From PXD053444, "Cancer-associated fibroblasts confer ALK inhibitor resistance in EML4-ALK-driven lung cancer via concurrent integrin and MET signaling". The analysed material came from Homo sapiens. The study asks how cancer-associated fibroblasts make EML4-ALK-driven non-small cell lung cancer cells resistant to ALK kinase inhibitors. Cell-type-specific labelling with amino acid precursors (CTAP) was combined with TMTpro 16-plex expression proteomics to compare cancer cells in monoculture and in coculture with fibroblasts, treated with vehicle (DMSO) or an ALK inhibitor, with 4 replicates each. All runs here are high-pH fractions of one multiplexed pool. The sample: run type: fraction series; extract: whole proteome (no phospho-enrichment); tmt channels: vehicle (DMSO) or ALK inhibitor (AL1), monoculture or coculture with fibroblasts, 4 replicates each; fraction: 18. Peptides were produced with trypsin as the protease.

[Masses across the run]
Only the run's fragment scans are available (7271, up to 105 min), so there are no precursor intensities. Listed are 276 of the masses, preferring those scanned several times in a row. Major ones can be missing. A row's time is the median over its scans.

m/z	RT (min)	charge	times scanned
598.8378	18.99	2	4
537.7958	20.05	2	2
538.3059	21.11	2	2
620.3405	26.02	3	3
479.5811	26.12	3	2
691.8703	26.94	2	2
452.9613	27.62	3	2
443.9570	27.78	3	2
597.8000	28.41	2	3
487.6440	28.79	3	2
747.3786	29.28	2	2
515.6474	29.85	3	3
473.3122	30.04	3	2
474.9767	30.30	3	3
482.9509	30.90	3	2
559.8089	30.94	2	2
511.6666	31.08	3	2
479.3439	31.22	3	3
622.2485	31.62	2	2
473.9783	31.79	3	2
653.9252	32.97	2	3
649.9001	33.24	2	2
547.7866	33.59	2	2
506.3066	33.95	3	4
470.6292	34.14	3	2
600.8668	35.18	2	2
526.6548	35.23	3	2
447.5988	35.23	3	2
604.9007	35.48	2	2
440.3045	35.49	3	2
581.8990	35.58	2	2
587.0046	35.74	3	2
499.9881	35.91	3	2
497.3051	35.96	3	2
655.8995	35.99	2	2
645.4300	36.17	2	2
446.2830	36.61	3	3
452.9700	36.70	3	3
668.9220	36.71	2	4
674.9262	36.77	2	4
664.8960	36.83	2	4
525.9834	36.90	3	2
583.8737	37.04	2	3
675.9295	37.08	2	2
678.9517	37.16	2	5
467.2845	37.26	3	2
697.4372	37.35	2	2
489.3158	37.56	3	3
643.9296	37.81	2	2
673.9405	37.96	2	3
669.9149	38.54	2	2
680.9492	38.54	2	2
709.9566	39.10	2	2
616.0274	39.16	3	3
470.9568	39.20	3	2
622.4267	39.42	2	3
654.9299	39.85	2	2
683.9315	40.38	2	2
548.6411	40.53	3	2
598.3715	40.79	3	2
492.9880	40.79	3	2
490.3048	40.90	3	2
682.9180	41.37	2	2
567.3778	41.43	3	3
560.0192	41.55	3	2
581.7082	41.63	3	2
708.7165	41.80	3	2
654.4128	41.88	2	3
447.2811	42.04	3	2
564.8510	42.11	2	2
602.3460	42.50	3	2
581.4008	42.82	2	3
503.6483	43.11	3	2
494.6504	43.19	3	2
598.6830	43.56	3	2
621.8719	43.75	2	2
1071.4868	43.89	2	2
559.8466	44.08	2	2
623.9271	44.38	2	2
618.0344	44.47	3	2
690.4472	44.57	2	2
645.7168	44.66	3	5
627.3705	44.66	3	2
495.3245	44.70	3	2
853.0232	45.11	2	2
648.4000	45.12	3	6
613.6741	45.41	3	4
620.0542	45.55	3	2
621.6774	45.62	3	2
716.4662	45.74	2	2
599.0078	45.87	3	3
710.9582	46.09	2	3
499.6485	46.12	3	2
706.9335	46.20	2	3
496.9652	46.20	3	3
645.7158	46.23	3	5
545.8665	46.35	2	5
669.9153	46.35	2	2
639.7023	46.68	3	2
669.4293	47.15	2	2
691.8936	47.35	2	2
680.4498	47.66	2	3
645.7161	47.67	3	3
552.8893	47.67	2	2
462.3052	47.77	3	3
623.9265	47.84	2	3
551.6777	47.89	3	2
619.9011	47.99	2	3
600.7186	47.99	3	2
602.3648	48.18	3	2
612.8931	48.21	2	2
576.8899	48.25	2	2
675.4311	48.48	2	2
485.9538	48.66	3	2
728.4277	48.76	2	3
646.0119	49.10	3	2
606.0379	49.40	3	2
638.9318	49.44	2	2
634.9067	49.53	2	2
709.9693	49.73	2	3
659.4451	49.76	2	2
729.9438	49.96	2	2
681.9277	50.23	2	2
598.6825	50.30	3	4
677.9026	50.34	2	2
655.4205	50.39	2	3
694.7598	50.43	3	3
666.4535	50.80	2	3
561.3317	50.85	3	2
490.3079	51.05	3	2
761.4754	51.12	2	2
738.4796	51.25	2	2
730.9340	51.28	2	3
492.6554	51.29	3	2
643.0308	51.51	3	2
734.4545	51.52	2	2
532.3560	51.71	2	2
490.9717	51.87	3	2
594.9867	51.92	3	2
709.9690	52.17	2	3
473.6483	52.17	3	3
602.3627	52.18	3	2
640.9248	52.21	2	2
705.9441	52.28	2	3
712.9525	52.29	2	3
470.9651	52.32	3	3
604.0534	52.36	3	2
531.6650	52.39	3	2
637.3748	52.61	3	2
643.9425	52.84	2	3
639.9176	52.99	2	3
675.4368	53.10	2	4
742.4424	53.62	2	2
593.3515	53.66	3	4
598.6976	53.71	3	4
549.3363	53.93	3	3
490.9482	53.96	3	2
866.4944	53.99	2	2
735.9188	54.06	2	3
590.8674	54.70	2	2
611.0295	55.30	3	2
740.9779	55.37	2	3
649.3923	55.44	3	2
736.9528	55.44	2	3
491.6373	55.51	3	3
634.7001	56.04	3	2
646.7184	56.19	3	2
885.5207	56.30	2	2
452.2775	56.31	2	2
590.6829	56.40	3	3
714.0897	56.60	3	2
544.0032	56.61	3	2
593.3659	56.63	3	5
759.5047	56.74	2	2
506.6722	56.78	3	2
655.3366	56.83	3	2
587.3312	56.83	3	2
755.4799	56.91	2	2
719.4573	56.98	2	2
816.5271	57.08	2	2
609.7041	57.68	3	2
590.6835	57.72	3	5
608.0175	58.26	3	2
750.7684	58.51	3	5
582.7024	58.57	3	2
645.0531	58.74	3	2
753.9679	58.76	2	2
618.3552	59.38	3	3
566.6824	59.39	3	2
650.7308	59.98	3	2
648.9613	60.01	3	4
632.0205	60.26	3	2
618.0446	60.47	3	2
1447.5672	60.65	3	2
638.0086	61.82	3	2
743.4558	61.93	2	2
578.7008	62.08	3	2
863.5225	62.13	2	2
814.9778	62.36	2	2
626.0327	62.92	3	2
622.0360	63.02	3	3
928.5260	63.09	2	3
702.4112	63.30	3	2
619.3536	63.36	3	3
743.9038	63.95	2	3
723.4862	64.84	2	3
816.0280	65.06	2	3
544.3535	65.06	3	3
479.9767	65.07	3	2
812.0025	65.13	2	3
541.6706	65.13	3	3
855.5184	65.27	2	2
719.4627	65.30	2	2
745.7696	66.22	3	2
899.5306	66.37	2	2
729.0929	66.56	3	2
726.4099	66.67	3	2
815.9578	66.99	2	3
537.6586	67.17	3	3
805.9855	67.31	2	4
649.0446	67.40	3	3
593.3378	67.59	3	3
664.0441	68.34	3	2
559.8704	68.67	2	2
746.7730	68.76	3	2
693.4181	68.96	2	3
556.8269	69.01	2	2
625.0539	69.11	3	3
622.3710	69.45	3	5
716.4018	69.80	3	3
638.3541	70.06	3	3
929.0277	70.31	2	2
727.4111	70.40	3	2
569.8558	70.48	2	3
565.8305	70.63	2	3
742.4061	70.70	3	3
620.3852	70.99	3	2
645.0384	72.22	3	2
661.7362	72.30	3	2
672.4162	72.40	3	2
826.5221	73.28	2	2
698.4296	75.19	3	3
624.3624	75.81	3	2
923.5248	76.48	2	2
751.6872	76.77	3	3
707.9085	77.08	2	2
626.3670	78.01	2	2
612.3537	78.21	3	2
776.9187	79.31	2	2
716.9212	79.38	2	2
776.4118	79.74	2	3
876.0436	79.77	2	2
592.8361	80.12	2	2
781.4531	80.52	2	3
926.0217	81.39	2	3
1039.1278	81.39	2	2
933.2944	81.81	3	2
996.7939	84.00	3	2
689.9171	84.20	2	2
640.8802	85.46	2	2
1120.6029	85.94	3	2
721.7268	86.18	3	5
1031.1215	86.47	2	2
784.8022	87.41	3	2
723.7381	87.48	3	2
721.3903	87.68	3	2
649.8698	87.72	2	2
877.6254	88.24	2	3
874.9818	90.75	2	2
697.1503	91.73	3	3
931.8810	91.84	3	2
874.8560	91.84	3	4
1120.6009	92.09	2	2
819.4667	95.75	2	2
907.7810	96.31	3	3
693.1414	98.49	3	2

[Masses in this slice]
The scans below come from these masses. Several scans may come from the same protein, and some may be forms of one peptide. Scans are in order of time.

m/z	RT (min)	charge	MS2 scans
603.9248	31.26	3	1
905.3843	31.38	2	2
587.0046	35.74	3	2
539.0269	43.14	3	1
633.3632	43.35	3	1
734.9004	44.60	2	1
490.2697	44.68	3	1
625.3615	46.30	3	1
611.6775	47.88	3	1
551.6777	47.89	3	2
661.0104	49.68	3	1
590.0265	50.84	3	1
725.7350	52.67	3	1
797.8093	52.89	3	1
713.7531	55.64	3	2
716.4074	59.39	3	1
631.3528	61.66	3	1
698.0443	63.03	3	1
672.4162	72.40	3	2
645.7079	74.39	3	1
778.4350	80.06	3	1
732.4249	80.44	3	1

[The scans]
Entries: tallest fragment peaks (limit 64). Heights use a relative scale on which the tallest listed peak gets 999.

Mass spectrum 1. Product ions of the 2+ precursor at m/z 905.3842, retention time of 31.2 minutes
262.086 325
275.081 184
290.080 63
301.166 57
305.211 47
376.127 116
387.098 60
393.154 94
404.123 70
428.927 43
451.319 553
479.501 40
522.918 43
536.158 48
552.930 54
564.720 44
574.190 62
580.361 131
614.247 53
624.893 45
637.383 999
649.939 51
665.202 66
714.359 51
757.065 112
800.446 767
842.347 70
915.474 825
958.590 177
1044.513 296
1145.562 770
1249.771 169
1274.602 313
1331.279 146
Suggested sequence: TC[Carbamidomethyl]NC[Carbamidomethyl]ETEDYGEK[TMTpro]
Assignment confidence: 0.99
From: Heterogeneous nuclear ribonucleoprotein U (HNRNPU, Q00839)
Interpreted peaks:
b2: 262.086
internal C[Carbamidomethyl]N: 275.081
internal C[Carbamidomethyl]E: 290.080
intact tag: 305.211
b3: 376.127
internal NC[Carbamidomethyl]E: 404.123
y1: 451.319
b4: 536.158
y2: 580.361
y3: 637.383
b5: 665.202
y4: 800.446
y5: 915.474
y6: 1044.513
y7: 1145.562
y8: 1274.602

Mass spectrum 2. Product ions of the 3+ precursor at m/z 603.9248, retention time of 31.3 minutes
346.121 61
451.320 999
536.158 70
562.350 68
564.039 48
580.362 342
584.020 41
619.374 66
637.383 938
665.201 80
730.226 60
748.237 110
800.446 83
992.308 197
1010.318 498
The same neutral mass as scan 1, in a different charge state and at about the same time. The peaks in common include scan 1's b4, b5, y1, y2, y3 and y4.
Suggested sequence: TC[Carbamidomethyl]NC[Carbamidomethyl]ETEDYGEK[TMTpro]
Assignment confidence: 0.99
From: Heterogeneous nuclear ribonucleoprotein U (HNRNPU, Q00839)
Interpreted peaks:
y1: 451.320
b4: 536.158
y2-H2O: 562.350
y2: 580.362
y3-H2O: 619.374
y3: 637.383
b5: 665.201
b6-H2O: 748.237
y4: 800.446
b8-H2O: 992.308
b8: 1010.318

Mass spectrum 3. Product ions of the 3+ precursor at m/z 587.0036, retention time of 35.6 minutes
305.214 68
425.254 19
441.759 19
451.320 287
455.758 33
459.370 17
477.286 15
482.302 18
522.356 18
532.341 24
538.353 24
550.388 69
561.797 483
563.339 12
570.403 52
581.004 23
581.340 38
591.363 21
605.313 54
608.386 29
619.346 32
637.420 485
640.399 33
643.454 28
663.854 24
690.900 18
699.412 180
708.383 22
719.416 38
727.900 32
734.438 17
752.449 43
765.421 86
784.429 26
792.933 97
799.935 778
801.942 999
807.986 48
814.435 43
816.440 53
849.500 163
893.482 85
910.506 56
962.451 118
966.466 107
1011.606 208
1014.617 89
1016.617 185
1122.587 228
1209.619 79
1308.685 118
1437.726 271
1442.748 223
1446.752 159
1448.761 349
Suggested sequence: [TMTpro]-FRQSSPDSVK[TMTpro]
Assignment confidence: 0.99
From: Collagen alpha-3(VI) chain (COL6A3, P12111)
Interpreted peaks:
intact tag: 305.214
y5++: 425.254
y1: 451.320
b5++: 455.758
y2: 550.388
b7++: 561.797
prec-H2O+++: 581.004
prec-H2O+++ 13C: 581.340
b2-NH3: 591.363
b8++: 605.313
b2: 608.386
y3: 637.420
b3-NH3: 719.416
y4-H2O: 734.438
y4: 752.449
y5: 849.500
b5-NH3: 893.482
b5: 910.506
b7: 1122.587
b8: 1209.619
b9: 1308.685

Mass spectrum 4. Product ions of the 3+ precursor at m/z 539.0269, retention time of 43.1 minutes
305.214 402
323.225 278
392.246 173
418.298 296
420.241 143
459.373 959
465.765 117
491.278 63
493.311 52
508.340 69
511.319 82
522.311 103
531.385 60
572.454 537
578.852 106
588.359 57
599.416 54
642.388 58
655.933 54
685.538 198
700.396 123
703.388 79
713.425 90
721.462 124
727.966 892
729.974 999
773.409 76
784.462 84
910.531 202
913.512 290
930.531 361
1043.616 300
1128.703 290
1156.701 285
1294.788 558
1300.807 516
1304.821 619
Suggested sequence: no reliable match

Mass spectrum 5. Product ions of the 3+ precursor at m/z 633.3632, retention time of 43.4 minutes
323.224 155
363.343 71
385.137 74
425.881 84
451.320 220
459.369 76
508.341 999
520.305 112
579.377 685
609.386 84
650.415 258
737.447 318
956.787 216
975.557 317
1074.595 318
Suggested sequence: [TMTpro]-RVDATAGWSAAGK[TMTpro]
Assignment confidence: 0.99
From: Cleavage and polyadenylation specificity factor subunit 1 (CPSF1, Q10570)
Interpreted peaks:
y1: 451.320
y2: 508.341
y3: 579.377
y4: 650.415
y5: 737.447
b7: 975.557

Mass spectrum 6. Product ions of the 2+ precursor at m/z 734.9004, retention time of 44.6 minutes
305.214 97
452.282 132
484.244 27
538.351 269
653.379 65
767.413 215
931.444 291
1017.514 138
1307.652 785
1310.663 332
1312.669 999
Suggested sequence: [TMTpro]-FSYNDSK[TMTpro]
Assignment confidence: 0.99
From: LIM domain only protein 7 (LMO7, Q8WWI1)
Interpreted peaks:
intact tag: 305.214
b1: 452.282
y2: 538.351
y3: 653.379
y4: 767.413
b5: 931.444
y6: 1017.514

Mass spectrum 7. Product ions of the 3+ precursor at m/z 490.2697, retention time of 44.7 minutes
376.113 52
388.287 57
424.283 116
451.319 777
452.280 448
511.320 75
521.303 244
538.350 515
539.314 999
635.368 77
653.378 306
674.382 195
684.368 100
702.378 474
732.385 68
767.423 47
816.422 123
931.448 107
Same neutral mass as scan 6, in a different charge state and at about the same time. The peaks in common include that scan's b1, b5, y2, y3 and y4.
Suggested sequence: [TMTpro]-FSYNDSK[TMTpro]
Assignment confidence: 0.99
From: LIM domain only protein 7 (LMO7, Q8WWI1)
Interpreted peaks:
a1: 424.283
y1: 451.319
b1: 452.280
a2: 511.320
b2-H2O: 521.303
y2: 538.350
b2: 539.314
y3-H2O: 635.368
y3: 653.378
a3: 674.382
b3-H2O: 684.368
b3: 702.378
y4: 767.423
b4: 816.422
b5: 931.448

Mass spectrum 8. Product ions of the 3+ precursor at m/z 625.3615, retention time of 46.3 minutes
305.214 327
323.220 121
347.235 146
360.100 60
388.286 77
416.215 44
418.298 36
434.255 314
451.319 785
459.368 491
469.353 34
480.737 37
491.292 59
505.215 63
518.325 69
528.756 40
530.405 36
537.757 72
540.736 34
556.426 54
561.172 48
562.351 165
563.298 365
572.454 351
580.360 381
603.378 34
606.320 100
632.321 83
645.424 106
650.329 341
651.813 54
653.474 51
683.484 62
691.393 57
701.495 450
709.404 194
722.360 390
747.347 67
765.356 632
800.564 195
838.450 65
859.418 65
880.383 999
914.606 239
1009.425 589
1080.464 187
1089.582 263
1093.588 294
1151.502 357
Suggested sequence: no peptide assigned

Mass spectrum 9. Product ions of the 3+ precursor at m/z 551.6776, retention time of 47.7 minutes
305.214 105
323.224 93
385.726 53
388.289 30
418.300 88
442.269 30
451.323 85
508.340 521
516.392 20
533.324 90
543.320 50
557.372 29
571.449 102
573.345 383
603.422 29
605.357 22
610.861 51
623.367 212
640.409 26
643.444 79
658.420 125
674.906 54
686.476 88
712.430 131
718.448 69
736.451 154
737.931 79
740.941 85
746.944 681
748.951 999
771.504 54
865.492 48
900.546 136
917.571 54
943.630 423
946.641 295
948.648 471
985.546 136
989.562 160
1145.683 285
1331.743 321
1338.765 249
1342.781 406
Suggested sequence: [TMTpro]-IRTIELDGK[TMTpro]
Assignment confidence: 0.99
From: Ras-related protein Rab-1A (RAB1A, P62820) (or a close relative)
Interpreted peaks:
intact tag: 305.214
b1: 418.300
y1: 451.323
y2: 508.340
b2-NH3: 557.372
b7++: 573.345
y3-H2O: 605.357
y3: 623.367
b3-NH3: 658.420
y4: 736.451
b4-NH3: 771.504
y5: 865.492
b5-NH3: 900.546
b5: 917.571
b7: 1145.683

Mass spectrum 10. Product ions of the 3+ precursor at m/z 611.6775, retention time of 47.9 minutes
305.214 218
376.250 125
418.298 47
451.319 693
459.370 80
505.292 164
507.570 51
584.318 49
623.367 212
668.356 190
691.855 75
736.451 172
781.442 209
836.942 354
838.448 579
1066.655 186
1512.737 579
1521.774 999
Suggested sequence: [TMTpro]-AEYLC[Carbamidomethyl]RIGDK[TMTpro]
Assignment confidence: 0.99
From: 26S proteasome non-ATPase regulatory subunit 6 (PSMD6, Q15008)
Interpreted peaks:
intact tag: 305.214
b1: 376.250
y1: 451.319
b2: 505.292
y3: 623.367
b3: 668.356
b9++: 691.855
y4: 736.451
b4: 781.442

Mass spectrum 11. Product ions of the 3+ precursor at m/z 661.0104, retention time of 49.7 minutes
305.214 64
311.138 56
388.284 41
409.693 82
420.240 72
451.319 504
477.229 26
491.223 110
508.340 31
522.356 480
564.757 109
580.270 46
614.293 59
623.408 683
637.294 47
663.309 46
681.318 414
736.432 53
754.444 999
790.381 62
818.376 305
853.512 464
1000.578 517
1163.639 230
Suggested sequence: [TMTpro]-DC[Carbamidomethyl]THYFVMTAK[TMTpro]
Assignment confidence: 0.99
From: [F-actin]-monooxygenase MICAL2 (MICAL2, O94851)
Interpreted peaks:
intact tag: 305.214
internal YF: 311.138
b4++: 409.693
b1: 420.240
y1: 451.319
b5++: 491.223
y2: 522.356
b6++: 564.757
b2: 580.270
b7++: 614.293
y3: 623.408
b3-H2O: 663.309
b3: 681.318
y4-H2O: 736.432
y4: 754.444
a4: 790.381
b4: 818.376
y5: 853.512
y6: 1000.578
y7: 1163.639

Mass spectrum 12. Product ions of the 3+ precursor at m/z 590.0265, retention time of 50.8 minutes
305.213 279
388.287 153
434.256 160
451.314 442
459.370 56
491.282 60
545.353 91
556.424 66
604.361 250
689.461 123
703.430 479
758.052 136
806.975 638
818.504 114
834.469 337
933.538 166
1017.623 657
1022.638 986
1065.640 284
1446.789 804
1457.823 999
Suggested sequence: [TMTpro]-EGLVMVEVRK[TMTpro]
Assignment confidence: 0.99
From: Staphylococcal nuclease domain-containing protein 1 (SND1, Q7KZF4)
Interpreted peaks:
intact tag: 305.213
b1: 434.256
y1: 451.314
b2: 491.282
b3: 604.361
y3-NH3: 689.461
b4: 703.430
y4-NH3: 818.504
b5: 834.469
b6: 933.538
y6: 1065.640

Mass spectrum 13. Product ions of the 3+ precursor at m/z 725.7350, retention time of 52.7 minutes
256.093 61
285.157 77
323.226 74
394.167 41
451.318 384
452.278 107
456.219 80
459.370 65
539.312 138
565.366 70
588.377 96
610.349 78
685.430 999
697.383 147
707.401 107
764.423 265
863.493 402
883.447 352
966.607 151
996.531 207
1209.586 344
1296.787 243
Suggested sequence: [TMTpro]-FSPAGVEGC[Carbamidomethyl]PALPHK[TMTpro]
Assignment confidence: 0.99
From: Alpha-aminoadipic semialdehyde synthase, mitochondrial (AASS, Q9UDR5)
Interpreted peaks:
y1: 451.318
b1: 452.278
b2: 539.312
y2: 588.377
y3: 685.430
y10-H2O++: 697.383
b4: 707.401
b5: 764.423
b6: 863.493
y6: 966.607
b9: 1209.586

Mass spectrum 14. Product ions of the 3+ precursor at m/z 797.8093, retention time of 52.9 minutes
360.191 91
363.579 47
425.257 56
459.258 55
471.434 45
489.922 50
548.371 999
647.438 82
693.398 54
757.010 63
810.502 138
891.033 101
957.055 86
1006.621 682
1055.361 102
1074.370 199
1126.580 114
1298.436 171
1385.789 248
Suggested sequence: [TMTpro]-K[TMTpro]YQEEVPVYVPK[TMTpro]
Assignment confidence: 0.90
From: Centromere/kinetochore protein zw10 homolog (ZW10, O43264)
Interpreted peaks:
internal PVY: 360.191
internal VPVY: 459.258
y2: 548.371
y3: 647.438
b6++: 693.398
y4: 810.502
y6: 1006.621
b6: 1385.789

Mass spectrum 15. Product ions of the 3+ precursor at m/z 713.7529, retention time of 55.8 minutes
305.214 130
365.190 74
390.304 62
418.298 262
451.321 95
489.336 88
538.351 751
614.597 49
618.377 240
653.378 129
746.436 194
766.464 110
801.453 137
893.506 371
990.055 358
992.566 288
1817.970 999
Suggested sequence: [TMTpro]-LAEQFPRQVLDSK[TMTpro]
Assignment confidence: 0.99
From: Transcription factor BTF3 homolog 4 (BTF3L4, Q96K17)
Interpreted peaks:
intact tag: 305.214
a1: 390.304
b1: 418.298
y1: 451.321
b2: 489.336
y2: 538.351
b3: 618.377
y3: 653.378
b4: 746.436
y4: 766.464
b11++: 801.453
b5: 893.506

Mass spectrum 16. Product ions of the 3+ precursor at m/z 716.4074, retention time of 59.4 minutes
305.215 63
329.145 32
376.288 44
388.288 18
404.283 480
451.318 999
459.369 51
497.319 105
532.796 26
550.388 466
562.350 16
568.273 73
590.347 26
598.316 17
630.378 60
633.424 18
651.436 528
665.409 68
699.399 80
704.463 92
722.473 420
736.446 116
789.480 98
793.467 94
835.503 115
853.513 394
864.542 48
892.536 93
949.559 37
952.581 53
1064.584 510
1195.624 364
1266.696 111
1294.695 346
Suggested sequence: LNRLPAAGVGDMVMATVK[TMTpro]
Assignment confidence: 0.99
From: Large ribosomal subunit protein uL14 (RPL23, P62829)
Interpreted peaks:
intact tag: 305.215
internal GVGD: 329.145
y1: 451.318
b4: 497.319
b11++: 532.796
y2: 550.388
b12++: 598.316
y3-H2O: 633.424
y3: 651.436
b6: 665.409
y4-H2O: 704.463
y4: 722.473
b7: 736.446
b8: 793.467
y5-H2O: 835.503
y5: 853.513
a9: 864.542
b9: 892.536
b10: 949.559
y6: 952.581
b11: 1064.584
b12: 1195.624
a13: 1266.696
b13: 1294.695

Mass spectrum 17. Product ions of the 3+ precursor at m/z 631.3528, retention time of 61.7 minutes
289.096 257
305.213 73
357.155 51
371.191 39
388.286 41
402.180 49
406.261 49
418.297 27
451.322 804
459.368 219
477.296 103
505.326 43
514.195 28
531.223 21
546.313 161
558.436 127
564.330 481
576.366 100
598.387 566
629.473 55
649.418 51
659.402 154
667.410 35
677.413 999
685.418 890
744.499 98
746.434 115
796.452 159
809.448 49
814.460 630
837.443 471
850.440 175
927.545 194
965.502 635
Suggested sequence: [TMTpro]-TASLC[Carbamidomethyl]QLESFK[TMTpro]
Assignment confidence: 0.99
From: Tumor protein p63-regulated gene 1-like protein (TPRG1L, Q5T0D9)
Interpreted peaks:
internal C[Carbamidomethyl]Q: 289.096
intact tag: 305.213
internal QLE: 371.191
internal LC[Carbamidomethyl]Q: 402.180
b1: 406.261
y1: 451.322
b2: 477.296
internal C[Carbamidomethyl]QLE: 531.223
b3: 564.330
y2: 598.387
a4: 649.418
b4-H2O: 659.402
y3-H2O: 667.410
b4: 677.413
y3: 685.418
y4-H2O: 796.452
a5: 809.448
y4: 814.460
b5: 837.443
y5: 927.545
b6: 965.502

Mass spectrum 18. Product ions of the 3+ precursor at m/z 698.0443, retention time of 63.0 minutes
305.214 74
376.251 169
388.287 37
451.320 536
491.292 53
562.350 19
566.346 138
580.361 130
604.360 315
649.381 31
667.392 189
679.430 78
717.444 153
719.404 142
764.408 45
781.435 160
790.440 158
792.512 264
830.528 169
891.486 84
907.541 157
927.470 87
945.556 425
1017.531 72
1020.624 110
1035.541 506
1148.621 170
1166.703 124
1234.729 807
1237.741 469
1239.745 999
Suggested sequence: [TMTpro]-WIDATSGIYNSEK[TMTpro]
Assignment confidence: 0.99
From: LIM domain only protein 7 (LMO7, Q8WWI1)
Interpreted peaks:
intact tag: 305.214
y1: 451.320
b1: 491.292
y2-H2O: 562.350
y2: 580.361
y3-H2O: 649.381
y3: 667.392
b3: 719.404
y4-NH3: 764.408
y4: 781.435
b4: 790.440
b5: 891.486
y5-NH3: 927.470
b7-H2O: 1017.531
b7: 1035.541
b8: 1148.621
Further peaks fit a co-eluting peptide: [TMTpro]-ALDLLDK[TMTpro], 2+, precursor 698.44. Ions: y2 566.346, b3 604.360, y3 679.430, b4 717.444, y4 792.512, b5 830.528, y5 907.541, b6 945.556, y6 1020.624

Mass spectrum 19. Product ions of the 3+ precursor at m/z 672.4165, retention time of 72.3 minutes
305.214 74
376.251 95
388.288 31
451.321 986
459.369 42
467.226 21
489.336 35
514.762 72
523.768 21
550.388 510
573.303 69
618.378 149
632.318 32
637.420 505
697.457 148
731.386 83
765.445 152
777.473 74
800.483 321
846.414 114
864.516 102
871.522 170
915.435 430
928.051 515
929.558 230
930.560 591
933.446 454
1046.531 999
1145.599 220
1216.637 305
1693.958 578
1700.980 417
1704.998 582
Suggested sequence: [TMTpro]-ALEFVARNLFVK[TMTpro]
Assignment confidence: 0.99
From: Collagen alpha-3(VI) chain (COL6A3, P12111)
Interpreted peaks:
intact tag: 305.214
b1: 376.251
y1: 451.321
b2: 489.336
y2: 550.388
b3: 618.378
y3: 697.457
b4: 765.445
b5: 864.516

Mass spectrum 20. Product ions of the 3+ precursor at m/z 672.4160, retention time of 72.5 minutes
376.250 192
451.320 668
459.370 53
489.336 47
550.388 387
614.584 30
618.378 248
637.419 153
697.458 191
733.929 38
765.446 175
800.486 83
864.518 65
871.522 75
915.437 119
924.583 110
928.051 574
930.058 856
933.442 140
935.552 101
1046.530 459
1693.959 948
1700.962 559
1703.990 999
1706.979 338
The same precursor as scan 19 and at about the same time. Recurring here: that scan's b1, b2, b3, b4, b5, y1, y2 and y3.
Suggested sequence: [TMTpro]-ALEFVARNLFVK[TMTpro]
Assignment confidence: 0.99
From: Collagen alpha-3(VI) chain (COL6A3, P12111)
Interpreted peaks:
b1: 376.250
y1: 451.320
b2: 489.336
y2: 550.388
b3: 618.378
y3: 697.458
b4: 765.446
b5: 864.518
y5: 924.583
b6: 935.552

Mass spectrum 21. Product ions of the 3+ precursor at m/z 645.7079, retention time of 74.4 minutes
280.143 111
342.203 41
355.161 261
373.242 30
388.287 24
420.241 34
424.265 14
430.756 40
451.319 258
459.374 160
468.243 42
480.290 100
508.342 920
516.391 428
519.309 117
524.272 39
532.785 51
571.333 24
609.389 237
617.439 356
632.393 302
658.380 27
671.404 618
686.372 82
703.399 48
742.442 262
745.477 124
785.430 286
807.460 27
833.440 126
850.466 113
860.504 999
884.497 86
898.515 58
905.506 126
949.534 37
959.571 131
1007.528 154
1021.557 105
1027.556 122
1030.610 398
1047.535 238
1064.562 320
Suggested sequence: [TMTpro]-DVLLDVAYAYGK[TMTpro]
Assignment confidence: 0.99
From: FAST kinase domain-containing protein 4 (TBRG4, Q969Z0)
Interpreted peaks:
internal LLD: 342.203
b1: 420.241
y1: 451.319
y2: 508.342
b2: 519.309
b3: 632.393
y3: 671.404
y4: 742.442
b4: 745.477
b5: 860.504
y5: 905.506
b6: 959.571
b7: 1030.610

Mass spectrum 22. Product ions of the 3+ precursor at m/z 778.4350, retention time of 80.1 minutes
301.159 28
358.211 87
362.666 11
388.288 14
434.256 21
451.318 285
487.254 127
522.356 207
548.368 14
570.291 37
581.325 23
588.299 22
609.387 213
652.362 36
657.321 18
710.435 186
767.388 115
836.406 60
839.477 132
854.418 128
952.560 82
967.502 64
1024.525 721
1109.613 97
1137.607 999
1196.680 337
Suggested sequence: [TMTpro]-EFADSLGIPFLETSAK[TMTpro]
Assignment confidence: 0.99
From: Ras-related protein Rab-1A (RAB1A, P62820) (or a close relative)
Interpreted peaks:
internal IPF: 358.211
b1: 434.256
y1: 451.318
internal PFLE: 487.254
y2: 522.356
b2: 581.325
internal PFLET: 588.299
y3: 609.387
b3: 652.362
y4: 710.435
b4: 767.388
b5-H2O: 836.406
y5: 839.477
b5: 854.418
y6: 952.560
b6: 967.502
b7: 1024.525
a8: 1109.613
b8: 1137.607
y8: 1196.680

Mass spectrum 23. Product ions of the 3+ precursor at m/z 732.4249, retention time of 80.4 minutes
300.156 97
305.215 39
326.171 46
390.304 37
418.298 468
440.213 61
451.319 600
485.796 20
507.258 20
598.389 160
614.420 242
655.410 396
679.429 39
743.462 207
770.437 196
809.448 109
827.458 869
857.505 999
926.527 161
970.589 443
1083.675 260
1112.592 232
Suggested sequence: [TMTpro]-IPVENILGEVGDGFK[TMTpro]
Assignment confidence: 0.99
From: Complex I assembly factor ACAD9, mitochondrial (ACAD9, Q9H845)
Interpreted peaks:
internal LGE: 300.156
intact tag: 305.215
internal PVE: 326.171
a1: 390.304
b1: 418.298
internal PVEN: 440.213
y1: 451.319
y2: 598.389
b3: 614.420
y3: 655.410
b4: 743.462
y4: 770.437
y5-H2O: 809.448
y5: 827.458
b5: 857.505
y6: 926.527
b6: 970.589
b7: 1083.675
y8: 1112.592

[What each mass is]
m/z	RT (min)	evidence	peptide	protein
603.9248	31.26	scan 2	TC[Carbamidomethyl]NC[Carbamidomethyl]ETEDYGEK[TMTpro]	HNRNPU
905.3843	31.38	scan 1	TC[Carbamidomethyl]NC[Carbamidomethyl]ETEDYGEK[TMTpro]	HNRNPU
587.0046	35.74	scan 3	[TMTpro]-FRQSSPDSVK[TMTpro]	COL6A3
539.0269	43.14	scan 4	unassigned	-
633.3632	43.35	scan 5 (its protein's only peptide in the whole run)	[TMTpro]-RVDATAGWSAAGK[TMTpro]	CPSF1 (rests on one peptide)
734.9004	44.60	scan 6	[TMTpro]-FSYNDSK[TMTpro]	LMO7
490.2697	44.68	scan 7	[TMTpro]-FSYNDSK[TMTpro]	LMO7
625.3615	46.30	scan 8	unassigned	-
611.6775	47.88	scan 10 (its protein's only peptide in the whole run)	[TMTpro]-AEYLC[Carbamidomethyl]RIGDK[TMTpro]	PSMD6 (rests on one peptide)
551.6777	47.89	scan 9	[TMTpro]-IRTIELDGK[TMTpro]	RAB1A (or a close relative)
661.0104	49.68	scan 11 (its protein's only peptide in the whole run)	[TMTpro]-DC[Carbamidomethyl]THYFVMTAK[TMTpro]	MICAL2 (rests on one peptide)
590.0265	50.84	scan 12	[TMTpro]-EGLVMVEVRK[TMTpro]	SND1
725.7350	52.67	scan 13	[TMTpro]-FSPAGVEGC[Carbamidomethyl]PALPHK[TMTpro]	AASS
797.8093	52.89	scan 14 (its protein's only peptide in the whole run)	[TMTpro]-K[TMTpro]YQEEVPVYVPK[TMTpro]	ZW10 (rests on one peptide)
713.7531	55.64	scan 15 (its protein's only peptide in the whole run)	[TMTpro]-LAEQFPRQVLDSK[TMTpro]	BTF3L4 (rests on one peptide)
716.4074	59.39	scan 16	LNRLPAAGVGDMVMATVK[TMTpro]	RPL23
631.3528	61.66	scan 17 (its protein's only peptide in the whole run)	[TMTpro]-TASLC[Carbamidomethyl]QLESFK[TMTpro]	TPRG1L (rests on one peptide)
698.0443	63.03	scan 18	[TMTpro]-WIDATSGIYNSEK[TMTpro]	LMO7
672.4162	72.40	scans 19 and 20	[TMTpro]-ALEFVARNLFVK[TMTpro]	COL6A3
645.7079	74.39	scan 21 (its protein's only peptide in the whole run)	[TMTpro]-DVLLDVAYAYGK[TMTpro]	TBRG4 (rests on one peptide)
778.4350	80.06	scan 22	[TMTpro]-EFADSLGIPFLETSAK[TMTpro]	RAB1A (or a close relative)
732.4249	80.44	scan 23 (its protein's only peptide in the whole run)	[TMTpro]-IPVENILGEVGDGFK[TMTpro]	ACAD9 (rests on one peptide)

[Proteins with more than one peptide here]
- Scans 3, 19 and 20: 2 peptides of Collagen alpha-3(VI) chain (COL6A3, P12111). These scans cover residues 1519-1530 and 1937-1946 of its 3177 residues.
- Scans 6, 7 and 18: 2 peptides of LIM domain only protein 7 (LMO7, Q8WWI1). These scans cover residues 1096-1102 and 1134-1146 of its 1683 residues.
- Scans 9 and 22: 2 peptides of Ras-related protein Rab-1A (RAB1A, P62820). These scans cover residues 50-58 and 141-156 of its 205 residues. Each could also come from a close relative.